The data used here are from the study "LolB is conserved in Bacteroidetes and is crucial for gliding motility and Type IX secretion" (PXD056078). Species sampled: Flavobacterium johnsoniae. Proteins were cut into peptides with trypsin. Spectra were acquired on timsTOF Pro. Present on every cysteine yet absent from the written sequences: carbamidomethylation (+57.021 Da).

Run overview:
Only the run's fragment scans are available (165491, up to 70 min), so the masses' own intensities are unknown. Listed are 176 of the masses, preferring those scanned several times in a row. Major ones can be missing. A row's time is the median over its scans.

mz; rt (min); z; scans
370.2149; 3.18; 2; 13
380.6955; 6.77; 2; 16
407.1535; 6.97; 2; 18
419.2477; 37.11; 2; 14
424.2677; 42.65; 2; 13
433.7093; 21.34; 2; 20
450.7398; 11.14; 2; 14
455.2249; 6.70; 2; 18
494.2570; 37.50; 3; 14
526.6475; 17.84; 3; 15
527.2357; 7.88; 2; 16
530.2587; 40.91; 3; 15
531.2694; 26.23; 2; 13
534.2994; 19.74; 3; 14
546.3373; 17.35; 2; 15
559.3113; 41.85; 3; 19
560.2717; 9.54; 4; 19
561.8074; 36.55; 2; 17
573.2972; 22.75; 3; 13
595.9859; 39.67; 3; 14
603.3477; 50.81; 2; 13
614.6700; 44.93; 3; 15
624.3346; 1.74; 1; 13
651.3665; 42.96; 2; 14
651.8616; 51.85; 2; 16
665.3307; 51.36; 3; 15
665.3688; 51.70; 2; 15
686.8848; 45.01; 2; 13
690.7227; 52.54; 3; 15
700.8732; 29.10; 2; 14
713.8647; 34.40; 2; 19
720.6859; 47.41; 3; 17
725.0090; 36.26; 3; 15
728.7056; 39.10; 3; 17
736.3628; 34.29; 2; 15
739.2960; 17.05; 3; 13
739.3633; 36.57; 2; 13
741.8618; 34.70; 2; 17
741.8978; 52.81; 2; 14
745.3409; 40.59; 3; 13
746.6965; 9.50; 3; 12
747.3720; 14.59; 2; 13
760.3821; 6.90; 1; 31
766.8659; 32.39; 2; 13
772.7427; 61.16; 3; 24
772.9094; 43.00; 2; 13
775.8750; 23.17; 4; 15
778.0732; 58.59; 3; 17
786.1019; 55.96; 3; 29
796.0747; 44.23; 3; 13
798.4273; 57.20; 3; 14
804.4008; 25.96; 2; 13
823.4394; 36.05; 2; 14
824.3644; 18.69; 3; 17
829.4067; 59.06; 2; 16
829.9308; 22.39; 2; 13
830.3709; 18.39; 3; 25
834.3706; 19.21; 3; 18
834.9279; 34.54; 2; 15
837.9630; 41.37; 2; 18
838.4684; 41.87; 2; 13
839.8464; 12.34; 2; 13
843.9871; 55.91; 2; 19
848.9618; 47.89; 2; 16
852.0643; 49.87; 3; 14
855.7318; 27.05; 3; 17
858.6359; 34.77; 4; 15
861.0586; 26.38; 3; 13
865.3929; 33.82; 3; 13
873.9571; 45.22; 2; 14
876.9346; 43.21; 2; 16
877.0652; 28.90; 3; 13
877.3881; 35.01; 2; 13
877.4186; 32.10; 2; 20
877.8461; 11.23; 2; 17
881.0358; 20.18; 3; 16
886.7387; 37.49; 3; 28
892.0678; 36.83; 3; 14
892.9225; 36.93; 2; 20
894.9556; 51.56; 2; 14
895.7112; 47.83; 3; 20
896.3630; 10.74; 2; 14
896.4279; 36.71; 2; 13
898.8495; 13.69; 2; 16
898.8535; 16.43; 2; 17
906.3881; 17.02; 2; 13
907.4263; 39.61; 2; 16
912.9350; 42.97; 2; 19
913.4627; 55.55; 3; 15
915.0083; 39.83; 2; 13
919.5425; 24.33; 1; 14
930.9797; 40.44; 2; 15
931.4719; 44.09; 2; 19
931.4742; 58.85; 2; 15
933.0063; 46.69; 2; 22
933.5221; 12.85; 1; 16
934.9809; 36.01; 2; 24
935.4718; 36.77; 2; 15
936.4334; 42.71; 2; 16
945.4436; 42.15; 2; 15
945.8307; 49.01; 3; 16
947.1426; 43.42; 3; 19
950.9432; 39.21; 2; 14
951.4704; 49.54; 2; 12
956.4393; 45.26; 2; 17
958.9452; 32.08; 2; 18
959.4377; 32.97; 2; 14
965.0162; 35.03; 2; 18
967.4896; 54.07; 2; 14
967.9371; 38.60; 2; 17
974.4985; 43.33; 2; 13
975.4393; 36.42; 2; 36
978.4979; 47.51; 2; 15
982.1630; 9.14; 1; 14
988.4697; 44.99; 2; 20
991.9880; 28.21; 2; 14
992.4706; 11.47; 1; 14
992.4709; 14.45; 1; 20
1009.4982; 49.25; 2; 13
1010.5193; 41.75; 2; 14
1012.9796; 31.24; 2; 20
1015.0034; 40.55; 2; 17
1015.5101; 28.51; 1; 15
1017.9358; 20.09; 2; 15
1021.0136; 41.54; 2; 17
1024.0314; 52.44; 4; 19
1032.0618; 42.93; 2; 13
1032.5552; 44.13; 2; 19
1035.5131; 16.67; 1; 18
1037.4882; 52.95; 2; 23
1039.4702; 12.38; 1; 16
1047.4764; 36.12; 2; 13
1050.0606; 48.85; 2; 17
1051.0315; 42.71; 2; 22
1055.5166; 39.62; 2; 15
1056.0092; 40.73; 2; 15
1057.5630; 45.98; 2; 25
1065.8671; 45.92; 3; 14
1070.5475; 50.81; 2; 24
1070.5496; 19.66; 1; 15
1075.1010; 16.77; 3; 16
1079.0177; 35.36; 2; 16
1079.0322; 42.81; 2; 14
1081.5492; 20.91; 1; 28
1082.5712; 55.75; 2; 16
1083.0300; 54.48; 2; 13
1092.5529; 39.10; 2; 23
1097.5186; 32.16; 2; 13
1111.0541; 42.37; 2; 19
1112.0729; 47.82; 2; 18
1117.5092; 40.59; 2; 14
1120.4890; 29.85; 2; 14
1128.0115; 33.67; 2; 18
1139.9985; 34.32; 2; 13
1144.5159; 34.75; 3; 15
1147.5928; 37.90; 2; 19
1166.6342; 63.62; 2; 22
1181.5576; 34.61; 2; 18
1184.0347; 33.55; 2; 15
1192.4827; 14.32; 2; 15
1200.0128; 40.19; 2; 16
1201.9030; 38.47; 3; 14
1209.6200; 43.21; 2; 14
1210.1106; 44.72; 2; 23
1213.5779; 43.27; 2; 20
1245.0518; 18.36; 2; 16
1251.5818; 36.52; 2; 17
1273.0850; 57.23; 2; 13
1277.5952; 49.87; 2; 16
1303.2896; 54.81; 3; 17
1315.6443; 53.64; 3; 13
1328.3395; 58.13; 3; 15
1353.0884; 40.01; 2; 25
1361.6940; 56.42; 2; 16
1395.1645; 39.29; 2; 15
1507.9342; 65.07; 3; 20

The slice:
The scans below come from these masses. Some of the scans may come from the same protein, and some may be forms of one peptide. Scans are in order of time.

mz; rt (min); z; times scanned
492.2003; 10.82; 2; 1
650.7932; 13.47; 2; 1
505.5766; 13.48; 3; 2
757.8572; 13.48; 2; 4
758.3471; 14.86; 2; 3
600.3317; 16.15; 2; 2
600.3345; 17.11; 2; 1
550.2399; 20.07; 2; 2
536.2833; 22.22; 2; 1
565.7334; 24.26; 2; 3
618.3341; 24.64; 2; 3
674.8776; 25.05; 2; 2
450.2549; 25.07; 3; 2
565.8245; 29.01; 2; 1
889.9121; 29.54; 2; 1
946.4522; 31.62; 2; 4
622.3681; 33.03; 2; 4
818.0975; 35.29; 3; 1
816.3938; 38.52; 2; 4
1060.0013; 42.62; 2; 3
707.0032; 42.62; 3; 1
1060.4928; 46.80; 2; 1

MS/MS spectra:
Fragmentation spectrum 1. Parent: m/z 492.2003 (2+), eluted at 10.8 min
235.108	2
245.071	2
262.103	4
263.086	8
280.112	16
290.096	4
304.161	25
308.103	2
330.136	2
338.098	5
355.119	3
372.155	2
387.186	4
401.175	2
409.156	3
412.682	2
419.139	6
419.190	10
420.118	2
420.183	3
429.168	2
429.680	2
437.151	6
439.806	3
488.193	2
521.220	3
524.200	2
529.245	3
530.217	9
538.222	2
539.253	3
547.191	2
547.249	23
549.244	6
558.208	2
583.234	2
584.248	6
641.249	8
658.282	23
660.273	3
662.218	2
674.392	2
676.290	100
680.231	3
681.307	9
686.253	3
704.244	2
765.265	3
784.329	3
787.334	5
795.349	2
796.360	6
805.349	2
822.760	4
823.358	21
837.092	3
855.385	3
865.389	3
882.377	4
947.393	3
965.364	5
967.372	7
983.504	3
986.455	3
Proposed sequence: CFEQDER - 99%
Peaks accounted for:
- y(5), 676.290
- y(2), 304.161
- y(4), 547.249
- y(5)-H2O, 658.282
- y(6), 823.358
- a(2), 280.112
- y(3), 419.190
- y(4)-NH3, 530.217
- b(3)-H2O, 419.139
- b(3), 437.151
- b(2)-H2O, 290.096
- y(4)-H2O, 529.245
- a(3), 409.156
- b(5), 680.231
- b(4)-H2O, 547.191
- b(2), 308.103
- b(5)-H2O, 662.218
- y(5)-NH3(2+), 330.136
- y(6)-H2O, 805.349
- y(3)-H2O, 401.175

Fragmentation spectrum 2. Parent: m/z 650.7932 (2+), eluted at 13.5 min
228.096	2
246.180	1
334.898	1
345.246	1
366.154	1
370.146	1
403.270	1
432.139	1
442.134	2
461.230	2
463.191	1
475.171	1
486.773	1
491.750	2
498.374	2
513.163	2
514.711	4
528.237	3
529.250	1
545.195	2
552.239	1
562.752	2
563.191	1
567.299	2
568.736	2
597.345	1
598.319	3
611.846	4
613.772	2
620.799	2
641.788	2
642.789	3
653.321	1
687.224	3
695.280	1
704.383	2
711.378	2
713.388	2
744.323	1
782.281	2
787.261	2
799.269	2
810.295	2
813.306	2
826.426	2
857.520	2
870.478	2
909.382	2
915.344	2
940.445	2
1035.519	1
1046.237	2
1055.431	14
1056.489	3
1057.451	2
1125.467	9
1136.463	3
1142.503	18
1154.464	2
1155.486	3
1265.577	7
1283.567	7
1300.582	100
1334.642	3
Proposed sequence: GTSDDNNHDVVK - 99%
Peaks accounted for:
- y(10), 1142.503
- y(10)-NH3, 1125.467
- b(11)-H2O, 1136.463
- y(9)(2+), 528.237
- b(7)-NH3, 687.224
- y(6), 711.378
- b(11), 1154.464
- y(10)-H2O(2+), 562.752
- b(11)-H2O(2+), 568.736
- y(11)-NH3(2+), 613.772
- b(3)-H2O, 228.096
- y(8), 940.445
- prec-H2O(2+), 641.788
- y(3), 345.246
- y(2), 246.180

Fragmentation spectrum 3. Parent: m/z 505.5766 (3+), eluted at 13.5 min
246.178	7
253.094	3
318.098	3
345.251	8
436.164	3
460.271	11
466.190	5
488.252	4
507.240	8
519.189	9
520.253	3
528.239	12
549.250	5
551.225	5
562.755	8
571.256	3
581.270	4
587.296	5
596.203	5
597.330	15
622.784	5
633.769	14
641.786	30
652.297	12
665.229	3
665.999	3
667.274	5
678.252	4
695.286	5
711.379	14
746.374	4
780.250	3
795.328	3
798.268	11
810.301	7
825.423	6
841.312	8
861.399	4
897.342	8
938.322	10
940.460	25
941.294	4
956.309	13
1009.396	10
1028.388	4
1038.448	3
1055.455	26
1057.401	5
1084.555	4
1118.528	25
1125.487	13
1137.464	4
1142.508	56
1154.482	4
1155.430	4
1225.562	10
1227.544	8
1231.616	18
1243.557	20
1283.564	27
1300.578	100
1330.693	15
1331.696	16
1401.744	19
Compared with scan 2, this peptide measures about 214.14 Da heavier. Recurring here: scan 2's y(2), y(3), y(6), y(8), y(9)(2+) and y(10).
Proposed sequence: TIGTSDDNNHDVVK - 99%
Peaks accounted for:
- y(12), 1300.578
- y(10), 1142.508
- y(12)-H2O(2+), 641.786
- y(12)-NH3, 1283.564
- b(10), 1055.455
- y(8), 940.460
- y(11), 1243.557
- y(5), 597.330
- y(6), 711.379
- y(10)-NH3, 1125.487
- y(9)(2+), 528.239
- y(4), 460.271
- y(11)-H2O, 1225.562
- y(10)-H2O(2+), 562.755
- y(3), 345.251
- y(2), 246.178
- y(7), 825.423
- y(9)-NH3, 1038.448
- internal HD, 253.094

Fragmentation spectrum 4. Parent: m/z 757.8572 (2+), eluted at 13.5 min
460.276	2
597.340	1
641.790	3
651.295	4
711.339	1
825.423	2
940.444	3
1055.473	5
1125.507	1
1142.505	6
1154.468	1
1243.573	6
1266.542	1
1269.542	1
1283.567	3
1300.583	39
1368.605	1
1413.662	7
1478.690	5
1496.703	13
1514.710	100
Same neutral mass as scan 3, at another charge and at about the same time. The peaks in common include that scan's y(4), y(5), y(7), y(8), y(10), y(11) and y(12).
Proposed sequence: TIGTSDDNNHDVVK - 99%
Peaks accounted for:
- prec, 1514.710
- y(12), 1300.583
- y(13), 1413.662
- y(10), 1142.505
- y(11), 1243.573
- y(9), 1055.473
- y(8), 940.444
- y(12)-NH3, 1283.567
- y(12)-H2O(2+), 641.790
- y(7), 825.423
- y(4), 460.276
- y(5), 597.340
- b(13), 1368.605
- b(12), 1269.542

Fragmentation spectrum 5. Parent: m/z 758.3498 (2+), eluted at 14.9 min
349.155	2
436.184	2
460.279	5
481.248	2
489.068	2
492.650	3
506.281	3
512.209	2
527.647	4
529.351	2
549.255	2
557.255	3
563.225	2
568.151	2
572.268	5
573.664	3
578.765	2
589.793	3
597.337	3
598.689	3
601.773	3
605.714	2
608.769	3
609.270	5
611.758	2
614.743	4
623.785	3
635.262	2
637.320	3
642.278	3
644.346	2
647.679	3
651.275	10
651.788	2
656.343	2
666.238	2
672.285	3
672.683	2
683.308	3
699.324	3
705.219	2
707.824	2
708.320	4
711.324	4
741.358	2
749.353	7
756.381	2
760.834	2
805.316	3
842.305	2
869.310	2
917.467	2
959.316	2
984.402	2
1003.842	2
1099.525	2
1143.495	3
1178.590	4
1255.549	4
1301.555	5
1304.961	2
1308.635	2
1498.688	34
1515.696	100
Compared with scan 3, this peptide measures about 0.98 Da heavier. The peaks in common include scan 3's y(4) and y(5). Moved by the same mass: that scan's y(10) to 1143.495, y(12) to 1301.555.
Proposed sequence: TIGTSDDN[Deamidated]NHDVVK - 65%; alternatively TIGTSDDNN[Deamidated]HDVVK - 15%
Too few site-determining ions to place the modification firmly.
Peaks accounted for under the best match:
- prec, 1515.696
- y(12)(2+), 651.275
- prec-H2O(2+), 749.353
- y(12), 1301.555
- y(4), 460.279
- y(13)-NH3(2+), 699.324
- b(8), 805.316
- y(12)-H2O(2+), 642.278
- y(10), 1143.495
- b(6)-H2O, 557.255
- y(5), 597.337
- b(7)-H2O, 672.285
- y(13)(2+), 707.824

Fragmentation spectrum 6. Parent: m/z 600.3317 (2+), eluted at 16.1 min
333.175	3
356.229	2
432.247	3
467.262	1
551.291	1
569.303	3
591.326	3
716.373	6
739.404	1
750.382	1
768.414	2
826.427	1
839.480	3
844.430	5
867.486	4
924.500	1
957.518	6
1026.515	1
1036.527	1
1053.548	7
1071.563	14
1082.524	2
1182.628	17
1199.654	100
Proposed sequence: KNIQFHVGEK - 99%
Peaks accounted for:
- prec, 1199.654
- y(9), 1071.563
- b(9), 1053.548
- y(6), 716.373
- y(8), 957.518
- y(7), 844.430
- b(7), 867.486
- y(5), 569.303
- prec-H2O(2+), 591.326
- y(4), 432.247
- y(3), 333.175
- b(6), 768.414
- b(3), 356.229
- b(8), 924.500
- b(4)-NH3, 467.262
- y(7)-H2O, 826.427
- y(5)-H2O, 551.291
- b(9)-NH3, 1036.527

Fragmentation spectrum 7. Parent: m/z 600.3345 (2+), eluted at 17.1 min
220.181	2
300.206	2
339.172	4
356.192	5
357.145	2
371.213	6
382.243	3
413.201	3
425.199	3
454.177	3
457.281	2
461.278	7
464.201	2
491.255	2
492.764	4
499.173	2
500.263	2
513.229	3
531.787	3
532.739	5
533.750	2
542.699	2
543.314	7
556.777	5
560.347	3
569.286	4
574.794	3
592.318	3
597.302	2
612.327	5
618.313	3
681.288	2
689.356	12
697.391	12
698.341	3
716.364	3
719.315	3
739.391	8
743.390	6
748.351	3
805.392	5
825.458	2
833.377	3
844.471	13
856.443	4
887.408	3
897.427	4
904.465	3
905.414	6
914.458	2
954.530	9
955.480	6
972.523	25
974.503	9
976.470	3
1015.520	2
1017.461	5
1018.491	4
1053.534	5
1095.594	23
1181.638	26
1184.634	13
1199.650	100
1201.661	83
Proposed sequence: NIQFHVGEKK - 99%
Peaks accounted for:
- prec, 1199.650
- y(8), 972.523
- y(7), 844.471
- y(6), 697.391
- y(8)-H2O, 954.530
- b(6), 739.391
- y(9)(2+), 543.314
- y(4), 461.278
- b(9), 1053.534
- b(3), 356.192
- b(3)-NH3, 339.172
- y(5), 560.347

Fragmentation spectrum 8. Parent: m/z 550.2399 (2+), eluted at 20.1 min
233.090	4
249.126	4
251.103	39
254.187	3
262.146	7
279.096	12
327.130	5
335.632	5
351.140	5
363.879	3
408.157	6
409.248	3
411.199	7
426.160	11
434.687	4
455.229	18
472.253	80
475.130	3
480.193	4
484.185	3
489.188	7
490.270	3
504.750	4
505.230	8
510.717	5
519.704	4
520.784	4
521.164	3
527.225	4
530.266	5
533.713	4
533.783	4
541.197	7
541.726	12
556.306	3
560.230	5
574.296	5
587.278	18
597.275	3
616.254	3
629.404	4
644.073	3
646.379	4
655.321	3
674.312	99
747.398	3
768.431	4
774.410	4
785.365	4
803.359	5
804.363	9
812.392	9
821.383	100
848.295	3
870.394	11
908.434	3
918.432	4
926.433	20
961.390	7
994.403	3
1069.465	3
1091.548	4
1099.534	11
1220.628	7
Proposed sequence: DYFSDPNNK - 99%
Peaks accounted for:
- y(7), 821.383
- y(6), 674.312
- y(4), 472.253
- a(2), 251.103
- y(5), 587.278
- y(4)-NH3, 455.229
- prec-NH3(2+), 541.726
- b(2), 279.096
- b(3), 426.160
- y(7)-NH3, 804.363
- y(7)(2+), 411.199
- b(3)-H2O, 408.157
- internal DPN, 327.130
- y(7)-H2O, 803.359

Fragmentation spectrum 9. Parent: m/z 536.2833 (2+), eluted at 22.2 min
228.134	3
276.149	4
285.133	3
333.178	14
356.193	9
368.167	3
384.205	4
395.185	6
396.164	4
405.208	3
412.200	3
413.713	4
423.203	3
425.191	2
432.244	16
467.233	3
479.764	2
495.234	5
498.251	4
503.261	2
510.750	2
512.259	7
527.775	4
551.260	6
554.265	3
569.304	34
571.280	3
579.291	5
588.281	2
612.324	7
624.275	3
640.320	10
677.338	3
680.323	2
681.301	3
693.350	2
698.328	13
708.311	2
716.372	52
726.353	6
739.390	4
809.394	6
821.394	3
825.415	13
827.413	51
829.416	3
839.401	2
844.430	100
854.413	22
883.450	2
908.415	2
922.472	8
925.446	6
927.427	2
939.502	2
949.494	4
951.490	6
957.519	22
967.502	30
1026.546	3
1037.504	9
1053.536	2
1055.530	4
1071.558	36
Relative to scan 6, this peptide measures about 128.10 Da lighter. Recurring here: scan 6's y(3), y(4), y(5), y(6), y(7) and y(8). Shifted by that mass: that scan's b(3) to 228.134 (b(2) here), b(6) to 640.320 (b(5) here), b(7) to 739.390 (b(6) here), b(9) to 925.446 (b(8) here).
Proposed sequence: NIQFHVGEK - 99%
Peaks accounted for:
- y(7), 844.430
- y(6), 716.372
- prec, 1071.558
- y(5), 569.304
- y(8), 957.519
- y(4), 432.244
- y(3), 333.178
- b(5), 640.320
- b(3), 356.193
- a(5), 612.324
- internal QFHV, 512.259
- b(8), 925.446
- y(7)-H2O(2+), 413.713
- b(6), 739.390
- internal FHV, 384.205
- y(5)-H2O(2+), 276.149
- b(2), 228.134
- internal FH, 285.133
- y(8)-H2O, 939.502
- b(4), 503.261

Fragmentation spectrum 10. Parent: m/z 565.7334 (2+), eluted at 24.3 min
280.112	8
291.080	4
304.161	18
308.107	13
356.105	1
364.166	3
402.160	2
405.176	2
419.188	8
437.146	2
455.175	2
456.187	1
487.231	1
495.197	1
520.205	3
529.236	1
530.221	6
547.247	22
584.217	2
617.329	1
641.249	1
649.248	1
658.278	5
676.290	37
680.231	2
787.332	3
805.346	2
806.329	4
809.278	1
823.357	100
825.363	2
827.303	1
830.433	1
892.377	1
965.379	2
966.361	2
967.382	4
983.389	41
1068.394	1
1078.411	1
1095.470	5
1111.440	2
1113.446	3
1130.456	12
Compared with scan 1, this peptide measures about 147.07 Da heavier. Recurring here: that scan's y(2), y(3), y(4), y(5) and y(6). Moved by the same mass: scan 1's b(2) to 455.175 (b(3) here), b(3) to 584.217 (b(4) here), b(5) to 827.303 (b(6) here).
Proposed sequence: FCFEQDER - 99%
Peaks accounted for:
- y(6), 823.357
- y(7), 983.389
- y(5), 676.290
- y(4), 547.247
- y(2), 304.161
- b(2), 308.107
- prec, 1130.456
- y(3), 419.188
- a(2), 280.112
- y(4)-NH3, 530.221
- y(5)-H2O, 658.278
- y(6)-NH3, 806.329
- internal FEQD, 520.205
- y(7)-H2O, 965.379
- internal CFE, 437.146
- b(4), 584.217
- b(3), 455.175
- y(7)-NH3, 966.361
- y(6)-H2O, 805.346
- internal FEQ, 405.176
- y(3)-NH3, 402.160
- y(4)-H2O, 529.236
- b(6), 827.303

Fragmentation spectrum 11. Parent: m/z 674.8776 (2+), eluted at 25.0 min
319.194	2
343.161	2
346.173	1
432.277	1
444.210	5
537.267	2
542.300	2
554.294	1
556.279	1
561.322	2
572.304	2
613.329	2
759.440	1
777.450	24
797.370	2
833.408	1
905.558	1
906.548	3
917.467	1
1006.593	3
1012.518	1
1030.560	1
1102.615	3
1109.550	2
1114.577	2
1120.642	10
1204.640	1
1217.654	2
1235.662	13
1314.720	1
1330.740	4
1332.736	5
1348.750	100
Proposed sequence: IDNTKPFTLTAK - 50%; alternatively IDNTKPFTITAK - 50%
The I/L forms fit the peaks equally well.
Peaks accounted for under the best match:
- prec, 1348.750
- y(7), 777.450
- y(11), 1235.662
- y(10), 1120.642
- b(4), 444.210
- y(10)-H2O, 1102.615
- y(9), 1006.593
- y(3), 319.194
- b(5), 572.304
- y(11)-H2O, 1217.654
- b(3), 343.161
- b(10)-NH3, 1114.577
- b(8), 917.467
- y(8), 905.558
- b(9), 1030.560
- y(4), 432.277
- b(5)-H2O, 554.294
- internal PFT, 346.173
- y(7)-H2O, 759.440

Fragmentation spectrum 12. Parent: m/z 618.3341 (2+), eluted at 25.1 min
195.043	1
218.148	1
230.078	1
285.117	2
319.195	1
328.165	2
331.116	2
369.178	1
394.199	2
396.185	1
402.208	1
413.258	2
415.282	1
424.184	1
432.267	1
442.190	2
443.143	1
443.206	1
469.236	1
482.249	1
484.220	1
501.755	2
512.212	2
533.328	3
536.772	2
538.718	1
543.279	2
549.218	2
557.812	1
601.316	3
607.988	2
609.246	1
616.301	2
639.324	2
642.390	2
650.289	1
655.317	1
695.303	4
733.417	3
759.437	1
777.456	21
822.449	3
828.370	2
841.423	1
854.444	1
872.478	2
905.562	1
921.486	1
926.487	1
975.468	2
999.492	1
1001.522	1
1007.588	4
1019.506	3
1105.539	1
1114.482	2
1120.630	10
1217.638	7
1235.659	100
Proposed sequence: DNTKPFTITAK - 70%; alternatively DNTKPFTLTAK - 30%
The I/L forms fit the peaks equally well.
Peaks accounted for under the best match:
- prec, 1235.659
- y(7), 777.456
- y(10), 1120.630
- y(5), 533.328
- b(4)-NH3, 442.190
- b(10)-NH3(2+), 536.772
- y(8), 905.562
- y(3), 319.195
- b(2), 230.078
- y(2), 218.148
- y(7)-H2O, 759.437

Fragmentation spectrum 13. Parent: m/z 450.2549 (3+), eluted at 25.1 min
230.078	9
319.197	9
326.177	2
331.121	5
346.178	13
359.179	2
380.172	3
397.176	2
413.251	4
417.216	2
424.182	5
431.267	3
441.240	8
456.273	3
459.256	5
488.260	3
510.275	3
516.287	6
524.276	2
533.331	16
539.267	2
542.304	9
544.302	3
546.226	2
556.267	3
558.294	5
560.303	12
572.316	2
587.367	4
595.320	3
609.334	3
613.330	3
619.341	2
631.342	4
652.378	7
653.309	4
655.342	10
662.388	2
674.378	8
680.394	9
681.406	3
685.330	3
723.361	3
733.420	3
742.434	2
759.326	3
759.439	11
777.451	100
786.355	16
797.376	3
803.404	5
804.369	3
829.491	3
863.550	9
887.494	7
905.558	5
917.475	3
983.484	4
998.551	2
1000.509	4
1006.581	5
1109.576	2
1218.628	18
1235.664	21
Proposed sequence: IDNTKPFTLTAK - 50%; alternatively IDNTKPFTITAK - 50%
The I/L forms fit the peaks equally well.
Peaks accounted for under the best match:
- y(7), 777.451
- y(11), 1235.664
- y(11)-NH3, 1218.628
- y(5), 533.331
- internal PFT, 346.178
- y(7)-H2O, 759.439
- y(6), 680.394
- y(3), 319.197
- internal DN, 230.078
- y(8), 905.558
- y(9), 1006.581
- internal PFTLTA, 631.342
- y(11)-H2O(2+), 609.334
- b(8), 917.475
- b(6)-H2O(2+), 326.177
- y(6)-H2O, 662.388

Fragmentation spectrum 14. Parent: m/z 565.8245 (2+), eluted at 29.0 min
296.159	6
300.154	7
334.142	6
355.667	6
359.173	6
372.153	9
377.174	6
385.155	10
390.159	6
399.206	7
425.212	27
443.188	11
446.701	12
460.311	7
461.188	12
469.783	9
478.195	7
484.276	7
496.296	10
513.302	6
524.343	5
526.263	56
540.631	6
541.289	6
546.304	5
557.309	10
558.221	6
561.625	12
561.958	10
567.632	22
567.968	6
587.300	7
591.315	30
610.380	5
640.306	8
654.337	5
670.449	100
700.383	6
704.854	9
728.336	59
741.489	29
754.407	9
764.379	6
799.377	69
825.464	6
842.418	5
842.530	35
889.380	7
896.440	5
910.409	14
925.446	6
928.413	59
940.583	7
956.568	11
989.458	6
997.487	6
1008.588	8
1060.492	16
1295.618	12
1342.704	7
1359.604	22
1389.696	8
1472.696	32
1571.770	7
Proposed sequence: SSNTAPILLSK - 99%
Peaks accounted for:
- y(6), 670.449
- y(8), 842.530
- y(7), 741.489
- b(5)-H2O, 443.188
- y(9), 956.568
- prec-NH3(2+), 557.309
- b(4)-H2O, 372.153
- y(9)-H2O(2+), 469.783
- y(4), 460.311
- y(10)-H2O(2+), 513.302
- b(4), 390.159
- internal PILLS, 524.343

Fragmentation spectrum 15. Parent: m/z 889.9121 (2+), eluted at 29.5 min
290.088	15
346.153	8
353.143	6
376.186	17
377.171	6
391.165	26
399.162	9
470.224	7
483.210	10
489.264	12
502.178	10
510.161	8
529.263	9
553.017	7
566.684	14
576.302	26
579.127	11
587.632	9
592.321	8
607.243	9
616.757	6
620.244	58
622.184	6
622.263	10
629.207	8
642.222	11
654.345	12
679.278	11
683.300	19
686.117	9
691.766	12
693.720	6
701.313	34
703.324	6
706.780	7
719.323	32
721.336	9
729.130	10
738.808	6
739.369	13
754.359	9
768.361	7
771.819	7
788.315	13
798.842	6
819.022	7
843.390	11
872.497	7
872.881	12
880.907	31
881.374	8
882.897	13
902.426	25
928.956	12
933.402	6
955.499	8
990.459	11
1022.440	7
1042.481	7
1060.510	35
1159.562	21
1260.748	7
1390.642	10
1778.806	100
Proposed sequence: SSDTQTVASYYSLDNK - 90%
Peaks accounted for:
- prec, 1778.806
- b(6), 620.244
- y(9), 1060.510
- b(7)-H2O, 701.313
- b(7), 719.323
- prec-H2O(2+), 880.907
- y(5), 576.302
- y(7), 902.426
- y(10), 1159.562
- y(3), 376.186
- y(6), 739.369
- y(4), 489.264
- b(5)-NH3, 502.178
- y(9)-H2O, 1042.481
- b(10)-H2O, 1022.440

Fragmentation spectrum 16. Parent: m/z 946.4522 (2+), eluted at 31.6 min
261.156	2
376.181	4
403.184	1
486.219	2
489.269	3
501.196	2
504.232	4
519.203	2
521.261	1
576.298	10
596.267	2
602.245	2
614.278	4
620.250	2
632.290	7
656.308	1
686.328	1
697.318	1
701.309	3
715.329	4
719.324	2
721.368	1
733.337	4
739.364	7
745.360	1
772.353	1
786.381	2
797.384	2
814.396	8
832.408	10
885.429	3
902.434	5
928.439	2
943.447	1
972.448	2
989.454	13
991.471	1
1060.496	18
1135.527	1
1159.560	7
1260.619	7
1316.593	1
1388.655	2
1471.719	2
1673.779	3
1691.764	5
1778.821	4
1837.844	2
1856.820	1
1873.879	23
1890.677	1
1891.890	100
Against scan 15, this peptide measures about 113.08 Da heavier. Shared peaks include scan 15's y(3), y(4), y(5), y(6), y(7), y(9) and y(10). Shifted by that mass: that scan's b(6) to 733.337 (b(7) here), b(7) to 832.408 (b(8) here).
Proposed sequence: ISSDTQTVASYYSLDNK - 99%
Peaks accounted for:
- prec, 1891.890
- y(9), 1060.496
- y(8), 989.454
- y(5), 576.298
- b(8), 832.408
- b(8)-H2O, 814.396
- b(6), 632.290
- y(11), 1260.619
- y(10), 1159.560
- y(6), 739.364
- y(7), 902.434
- y(15), 1691.764
- b(5), 504.232
- b(7), 733.337
- b(7)-H2O, 715.329
- y(16), 1778.821
- b(6)-H2O, 614.278
- y(3), 376.181
- y(4), 489.269
- y(15)-H2O, 1673.779
- b(9)-H2O, 885.429
- y(13)-H2O, 1471.719
- y(12), 1388.655
- b(10)-H2O, 972.448
- b(5)-H2O, 486.219
- y(2), 261.156
- internal SYYS, 501.196
- b(11)-H2O, 1135.527
- y(13)(2+), 745.360
- b(12), 1316.593
- b(4), 403.184
- y(12)-NH3(2+), 686.328

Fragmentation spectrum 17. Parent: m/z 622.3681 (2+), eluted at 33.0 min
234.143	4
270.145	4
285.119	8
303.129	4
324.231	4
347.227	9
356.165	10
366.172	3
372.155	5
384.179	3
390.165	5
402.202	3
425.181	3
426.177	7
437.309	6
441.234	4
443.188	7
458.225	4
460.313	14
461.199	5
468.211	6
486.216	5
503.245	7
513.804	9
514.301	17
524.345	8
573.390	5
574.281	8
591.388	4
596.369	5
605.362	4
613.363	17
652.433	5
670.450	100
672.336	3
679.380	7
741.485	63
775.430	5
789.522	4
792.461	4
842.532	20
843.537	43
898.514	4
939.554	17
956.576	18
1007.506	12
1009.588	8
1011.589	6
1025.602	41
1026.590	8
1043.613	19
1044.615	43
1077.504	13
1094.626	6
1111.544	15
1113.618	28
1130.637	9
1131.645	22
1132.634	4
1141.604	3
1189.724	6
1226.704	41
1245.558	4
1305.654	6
Against scan 14, the neutral mass is about 113.09 Da heavier. Recurring here: that scan's y(4), y(6), y(7), y(8) and y(9). Moved by the same mass: scan 14's b(4) to 503.245 (b(5) here).
Proposed sequence: LSSNTAPILLSK - 99%
Peaks accounted for:
- y(6), 670.450
- y(7), 741.485
- y(10)-H2O, 1025.602
- y(11)-NH3, 1113.618
- y(8), 842.532
- y(10), 1043.613
- y(9), 956.576
- y(9)-NH3, 939.554
- prec-H2O(2+), 613.363
- y(4), 460.313
- y(3), 347.227
- y(11), 1130.637
- b(6), 574.281
- y(10)-NH3, 1026.590
- internal PILLS, 524.345
- internal SNT-H2O, 285.119
- b(5), 503.245
- internal PILL, 437.309
- b(5)-NH3, 486.216
- y(6)-H2O, 652.433
- y(5), 573.390
- b(3)-H2O, 270.145
- y(2), 234.143
- internal SNT, 303.129
- b(4), 402.202

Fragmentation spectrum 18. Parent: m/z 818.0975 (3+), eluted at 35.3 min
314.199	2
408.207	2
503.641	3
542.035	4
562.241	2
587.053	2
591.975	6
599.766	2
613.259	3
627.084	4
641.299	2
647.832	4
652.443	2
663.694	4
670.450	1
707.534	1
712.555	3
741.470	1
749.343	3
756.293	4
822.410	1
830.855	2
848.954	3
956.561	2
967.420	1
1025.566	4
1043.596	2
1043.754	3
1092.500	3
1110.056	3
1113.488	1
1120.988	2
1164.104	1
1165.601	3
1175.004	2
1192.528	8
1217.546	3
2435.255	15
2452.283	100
Relative to scan 17, the neutral mass is about 1208.55 Da heavier. Shared peaks include that scan's y(6), y(7), y(9) and y(10).
Proposed sequence: KDYFSDPNNKLSSNTAPILLSK - 90%
Peaks accounted for:
- b(10)-NH3, 1192.528
- b(20)(2+), 1110.056
- y(10), 1043.596
- y(6)-H2O, 652.443
- b(5), 641.299
- y(9), 956.561
- y(6), 670.450
- y(7), 741.470
- b(8), 967.420

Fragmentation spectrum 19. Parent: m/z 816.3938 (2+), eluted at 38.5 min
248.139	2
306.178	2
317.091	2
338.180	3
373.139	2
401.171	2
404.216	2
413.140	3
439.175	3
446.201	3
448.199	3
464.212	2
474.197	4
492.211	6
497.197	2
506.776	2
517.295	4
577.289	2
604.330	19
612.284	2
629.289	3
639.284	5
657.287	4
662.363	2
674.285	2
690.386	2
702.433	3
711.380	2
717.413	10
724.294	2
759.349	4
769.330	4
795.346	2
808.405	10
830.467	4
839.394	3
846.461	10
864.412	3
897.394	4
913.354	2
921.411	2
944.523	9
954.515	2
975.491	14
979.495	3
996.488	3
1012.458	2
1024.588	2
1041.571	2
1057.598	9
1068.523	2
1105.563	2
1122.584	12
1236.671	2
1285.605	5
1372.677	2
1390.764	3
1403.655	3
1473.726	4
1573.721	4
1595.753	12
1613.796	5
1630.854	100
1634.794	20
Proposed sequence: GTTSYFEEISLEQK - 99%
Peaks accounted for:
- y(5), 604.330
- y(8), 975.491
- y(9), 1122.584
- y(7), 846.461
- y(6), 717.413
- b(5)-H2O, 492.211
- b(6)-H2O, 639.284
- y(4), 517.295
- b(6), 657.287
- y(12), 1473.726
- y(3), 404.216
- y(11), 1372.677
- y(9)-NH3, 1105.563

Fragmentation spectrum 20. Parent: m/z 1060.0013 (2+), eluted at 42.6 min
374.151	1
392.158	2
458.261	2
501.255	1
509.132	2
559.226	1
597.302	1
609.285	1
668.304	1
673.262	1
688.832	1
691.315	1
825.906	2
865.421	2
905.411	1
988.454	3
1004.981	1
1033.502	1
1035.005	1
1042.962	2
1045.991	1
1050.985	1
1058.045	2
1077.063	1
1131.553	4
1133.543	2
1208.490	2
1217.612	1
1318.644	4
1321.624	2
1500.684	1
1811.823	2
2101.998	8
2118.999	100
Proposed sequence: NNYPAELWGGISAQCPVDK - 60%
Peaks accounted for:
- prec, 2118.999
- y(11), 1131.553
- b(8), 988.454
- y(4), 458.261
- b(3), 392.158
- prec-H2O(2+), 1050.985
- b(3)-H2O, 374.151

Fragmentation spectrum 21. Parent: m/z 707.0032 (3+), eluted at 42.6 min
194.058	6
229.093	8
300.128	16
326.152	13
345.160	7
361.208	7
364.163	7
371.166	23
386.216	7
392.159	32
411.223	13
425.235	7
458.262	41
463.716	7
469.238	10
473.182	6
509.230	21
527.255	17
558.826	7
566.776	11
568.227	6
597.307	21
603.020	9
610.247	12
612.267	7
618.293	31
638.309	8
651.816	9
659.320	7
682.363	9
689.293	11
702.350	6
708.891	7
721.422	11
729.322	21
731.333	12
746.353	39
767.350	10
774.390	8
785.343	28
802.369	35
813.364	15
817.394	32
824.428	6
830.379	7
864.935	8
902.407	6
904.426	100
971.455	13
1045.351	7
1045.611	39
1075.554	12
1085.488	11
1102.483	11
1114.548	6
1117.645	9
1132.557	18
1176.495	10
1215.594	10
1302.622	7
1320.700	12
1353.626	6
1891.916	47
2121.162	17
Proposed sequence: NNYPAELWGGISAQCPVDK - 99%
Peaks accounted for:
- y(8), 904.426
- y(4), 458.262
- y(6), 746.353
- b(7), 802.369
- y(7), 817.394
- b(3), 392.159
- y(5), 618.293
- b(7)-NH3, 785.343
- y(6)-NH3, 729.322
- internal PAELW, 597.307
- internal PAEL, 411.223
- b(10), 1102.483
- b(10)-NH3, 1085.488
- b(6), 689.293
- b(11), 1215.594
- b(2), 229.093
- a(3), 364.163
- y(3), 361.208
- y(12)(2+), 659.320
- b(12), 1302.622

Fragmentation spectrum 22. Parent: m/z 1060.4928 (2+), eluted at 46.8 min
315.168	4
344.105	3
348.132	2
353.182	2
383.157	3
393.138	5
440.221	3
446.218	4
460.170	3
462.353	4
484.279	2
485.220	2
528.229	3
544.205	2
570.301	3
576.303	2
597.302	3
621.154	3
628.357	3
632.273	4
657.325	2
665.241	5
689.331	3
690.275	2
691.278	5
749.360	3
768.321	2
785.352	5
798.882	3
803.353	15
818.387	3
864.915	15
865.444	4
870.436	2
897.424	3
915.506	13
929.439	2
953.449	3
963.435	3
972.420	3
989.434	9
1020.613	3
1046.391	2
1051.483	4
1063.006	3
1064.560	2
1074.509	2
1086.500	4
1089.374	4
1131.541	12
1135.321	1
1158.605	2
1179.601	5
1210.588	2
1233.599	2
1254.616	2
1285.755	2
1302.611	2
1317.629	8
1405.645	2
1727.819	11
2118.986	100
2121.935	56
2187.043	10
Compared with scan 21, the neutral mass is about 0.98 Da heavier. Shifted by that mass: that scan's b(3) to 393.138, b(6) to 690.275, b(7) to 803.353.
Proposed sequence: NN[Deamidated]YPAELWGGISAQCPVDK - 70%; alternatively N[Deamidated]NYPAELWGGISAQCPVDK - 15%
Too few site-determining ions to place the modification firmly.
Peaks accounted for under the best match:
- b(7), 803.353
- y(11), 1131.541
- y(16), 1727.819
- b(8), 989.434
- y(12), 1317.629
- b(3), 393.138
- b(7)-H2O, 785.352
- prec-H2O(2+), 1051.483
- b(8)-NH3, 972.420
- b(5)-NH3, 544.205
- b(6), 690.275
- y(10), 1074.509

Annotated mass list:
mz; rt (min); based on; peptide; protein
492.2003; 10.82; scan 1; CFEQDER; Hypothetical lipoprotein (A5FNL0)
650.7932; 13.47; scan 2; GTSDDNNHDVVK; Hypothetical lipoprotein (A5FNL0)
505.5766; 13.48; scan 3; TIGTSDDNNHDVVK; Hypothetical lipoprotein (A5FNL0)
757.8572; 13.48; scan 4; TIGTSDDNNHDVVK; Hypothetical lipoprotein (A5FNL0)
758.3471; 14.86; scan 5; TIGTSDDN[Deamidated]NHDVVK (uncertain); Hypothetical lipoprotein (A5FNL0), if the peptide is right
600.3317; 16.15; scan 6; KNIQFHVGEK; Hypothetical lipoprotein (A5FNL0)
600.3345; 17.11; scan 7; NIQFHVGEKK; Hypothetical lipoprotein (A5FNL0)
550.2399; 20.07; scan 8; DYFSDPNNK; Hypothetical lipoprotein (A5FNL0)
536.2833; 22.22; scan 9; NIQFHVGEK; Hypothetical lipoprotein (A5FNL0)
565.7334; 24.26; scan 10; FCFEQDER; Hypothetical lipoprotein (A5FNL0)
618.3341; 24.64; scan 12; DNTKPFTITAK (I or L uncertain); Hypothetical lipoprotein (A5FNL0)
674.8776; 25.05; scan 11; IDNTKPFTLTAK (I or L uncertain); Hypothetical lipoprotein (A5FNL0)
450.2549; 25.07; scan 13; IDNTKPFTLTAK (I or L uncertain); Hypothetical lipoprotein (A5FNL0)
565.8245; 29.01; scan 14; SSNTAPILLSK; Hypothetical lipoprotein (A5FNL0)
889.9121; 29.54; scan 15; SSDTQTVASYYSLDNK; Hypothetical lipoprotein (A5FNL0)
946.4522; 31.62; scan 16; ISSDTQTVASYYSLDNK; Hypothetical lipoprotein (A5FNL0)
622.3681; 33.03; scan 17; LSSNTAPILLSK; Hypothetical lipoprotein (A5FNL0)
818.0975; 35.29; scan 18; KDYFSDPNNKLSSNTAPILLSK; Hypothetical lipoprotein (A5FNL0)
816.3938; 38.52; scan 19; GTTSYFEEISLEQK; Hypothetical lipoprotein (A5FNL0)
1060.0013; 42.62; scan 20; NNYPAELWGGISAQCPVDK (uncertain); Hypothetical lipoprotein (A5FNL0), if the peptide is right
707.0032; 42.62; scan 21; NNYPAELWGGISAQCPVDK; Hypothetical lipoprotein (A5FNL0)
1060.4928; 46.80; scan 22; NN[Deamidated]YPAELWGGISAQCPVDK (site uncertain); Hypothetical lipoprotein (A5FNL0)

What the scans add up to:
- Scans 1, 2, 3, 4, 6, 7, 8, 9, 10, 11, 12, 13, 14, 15, 16, 17, 18, 19, 21 and 22: 17 peptides of Hypothetical lipoprotein (Fjoh_0174, A5FNL0). These scans cover residues 74-117, 145-152, 162-175, 183-199 and 209-241 of its 250 residues. Scans 5 and 20 may belong here too.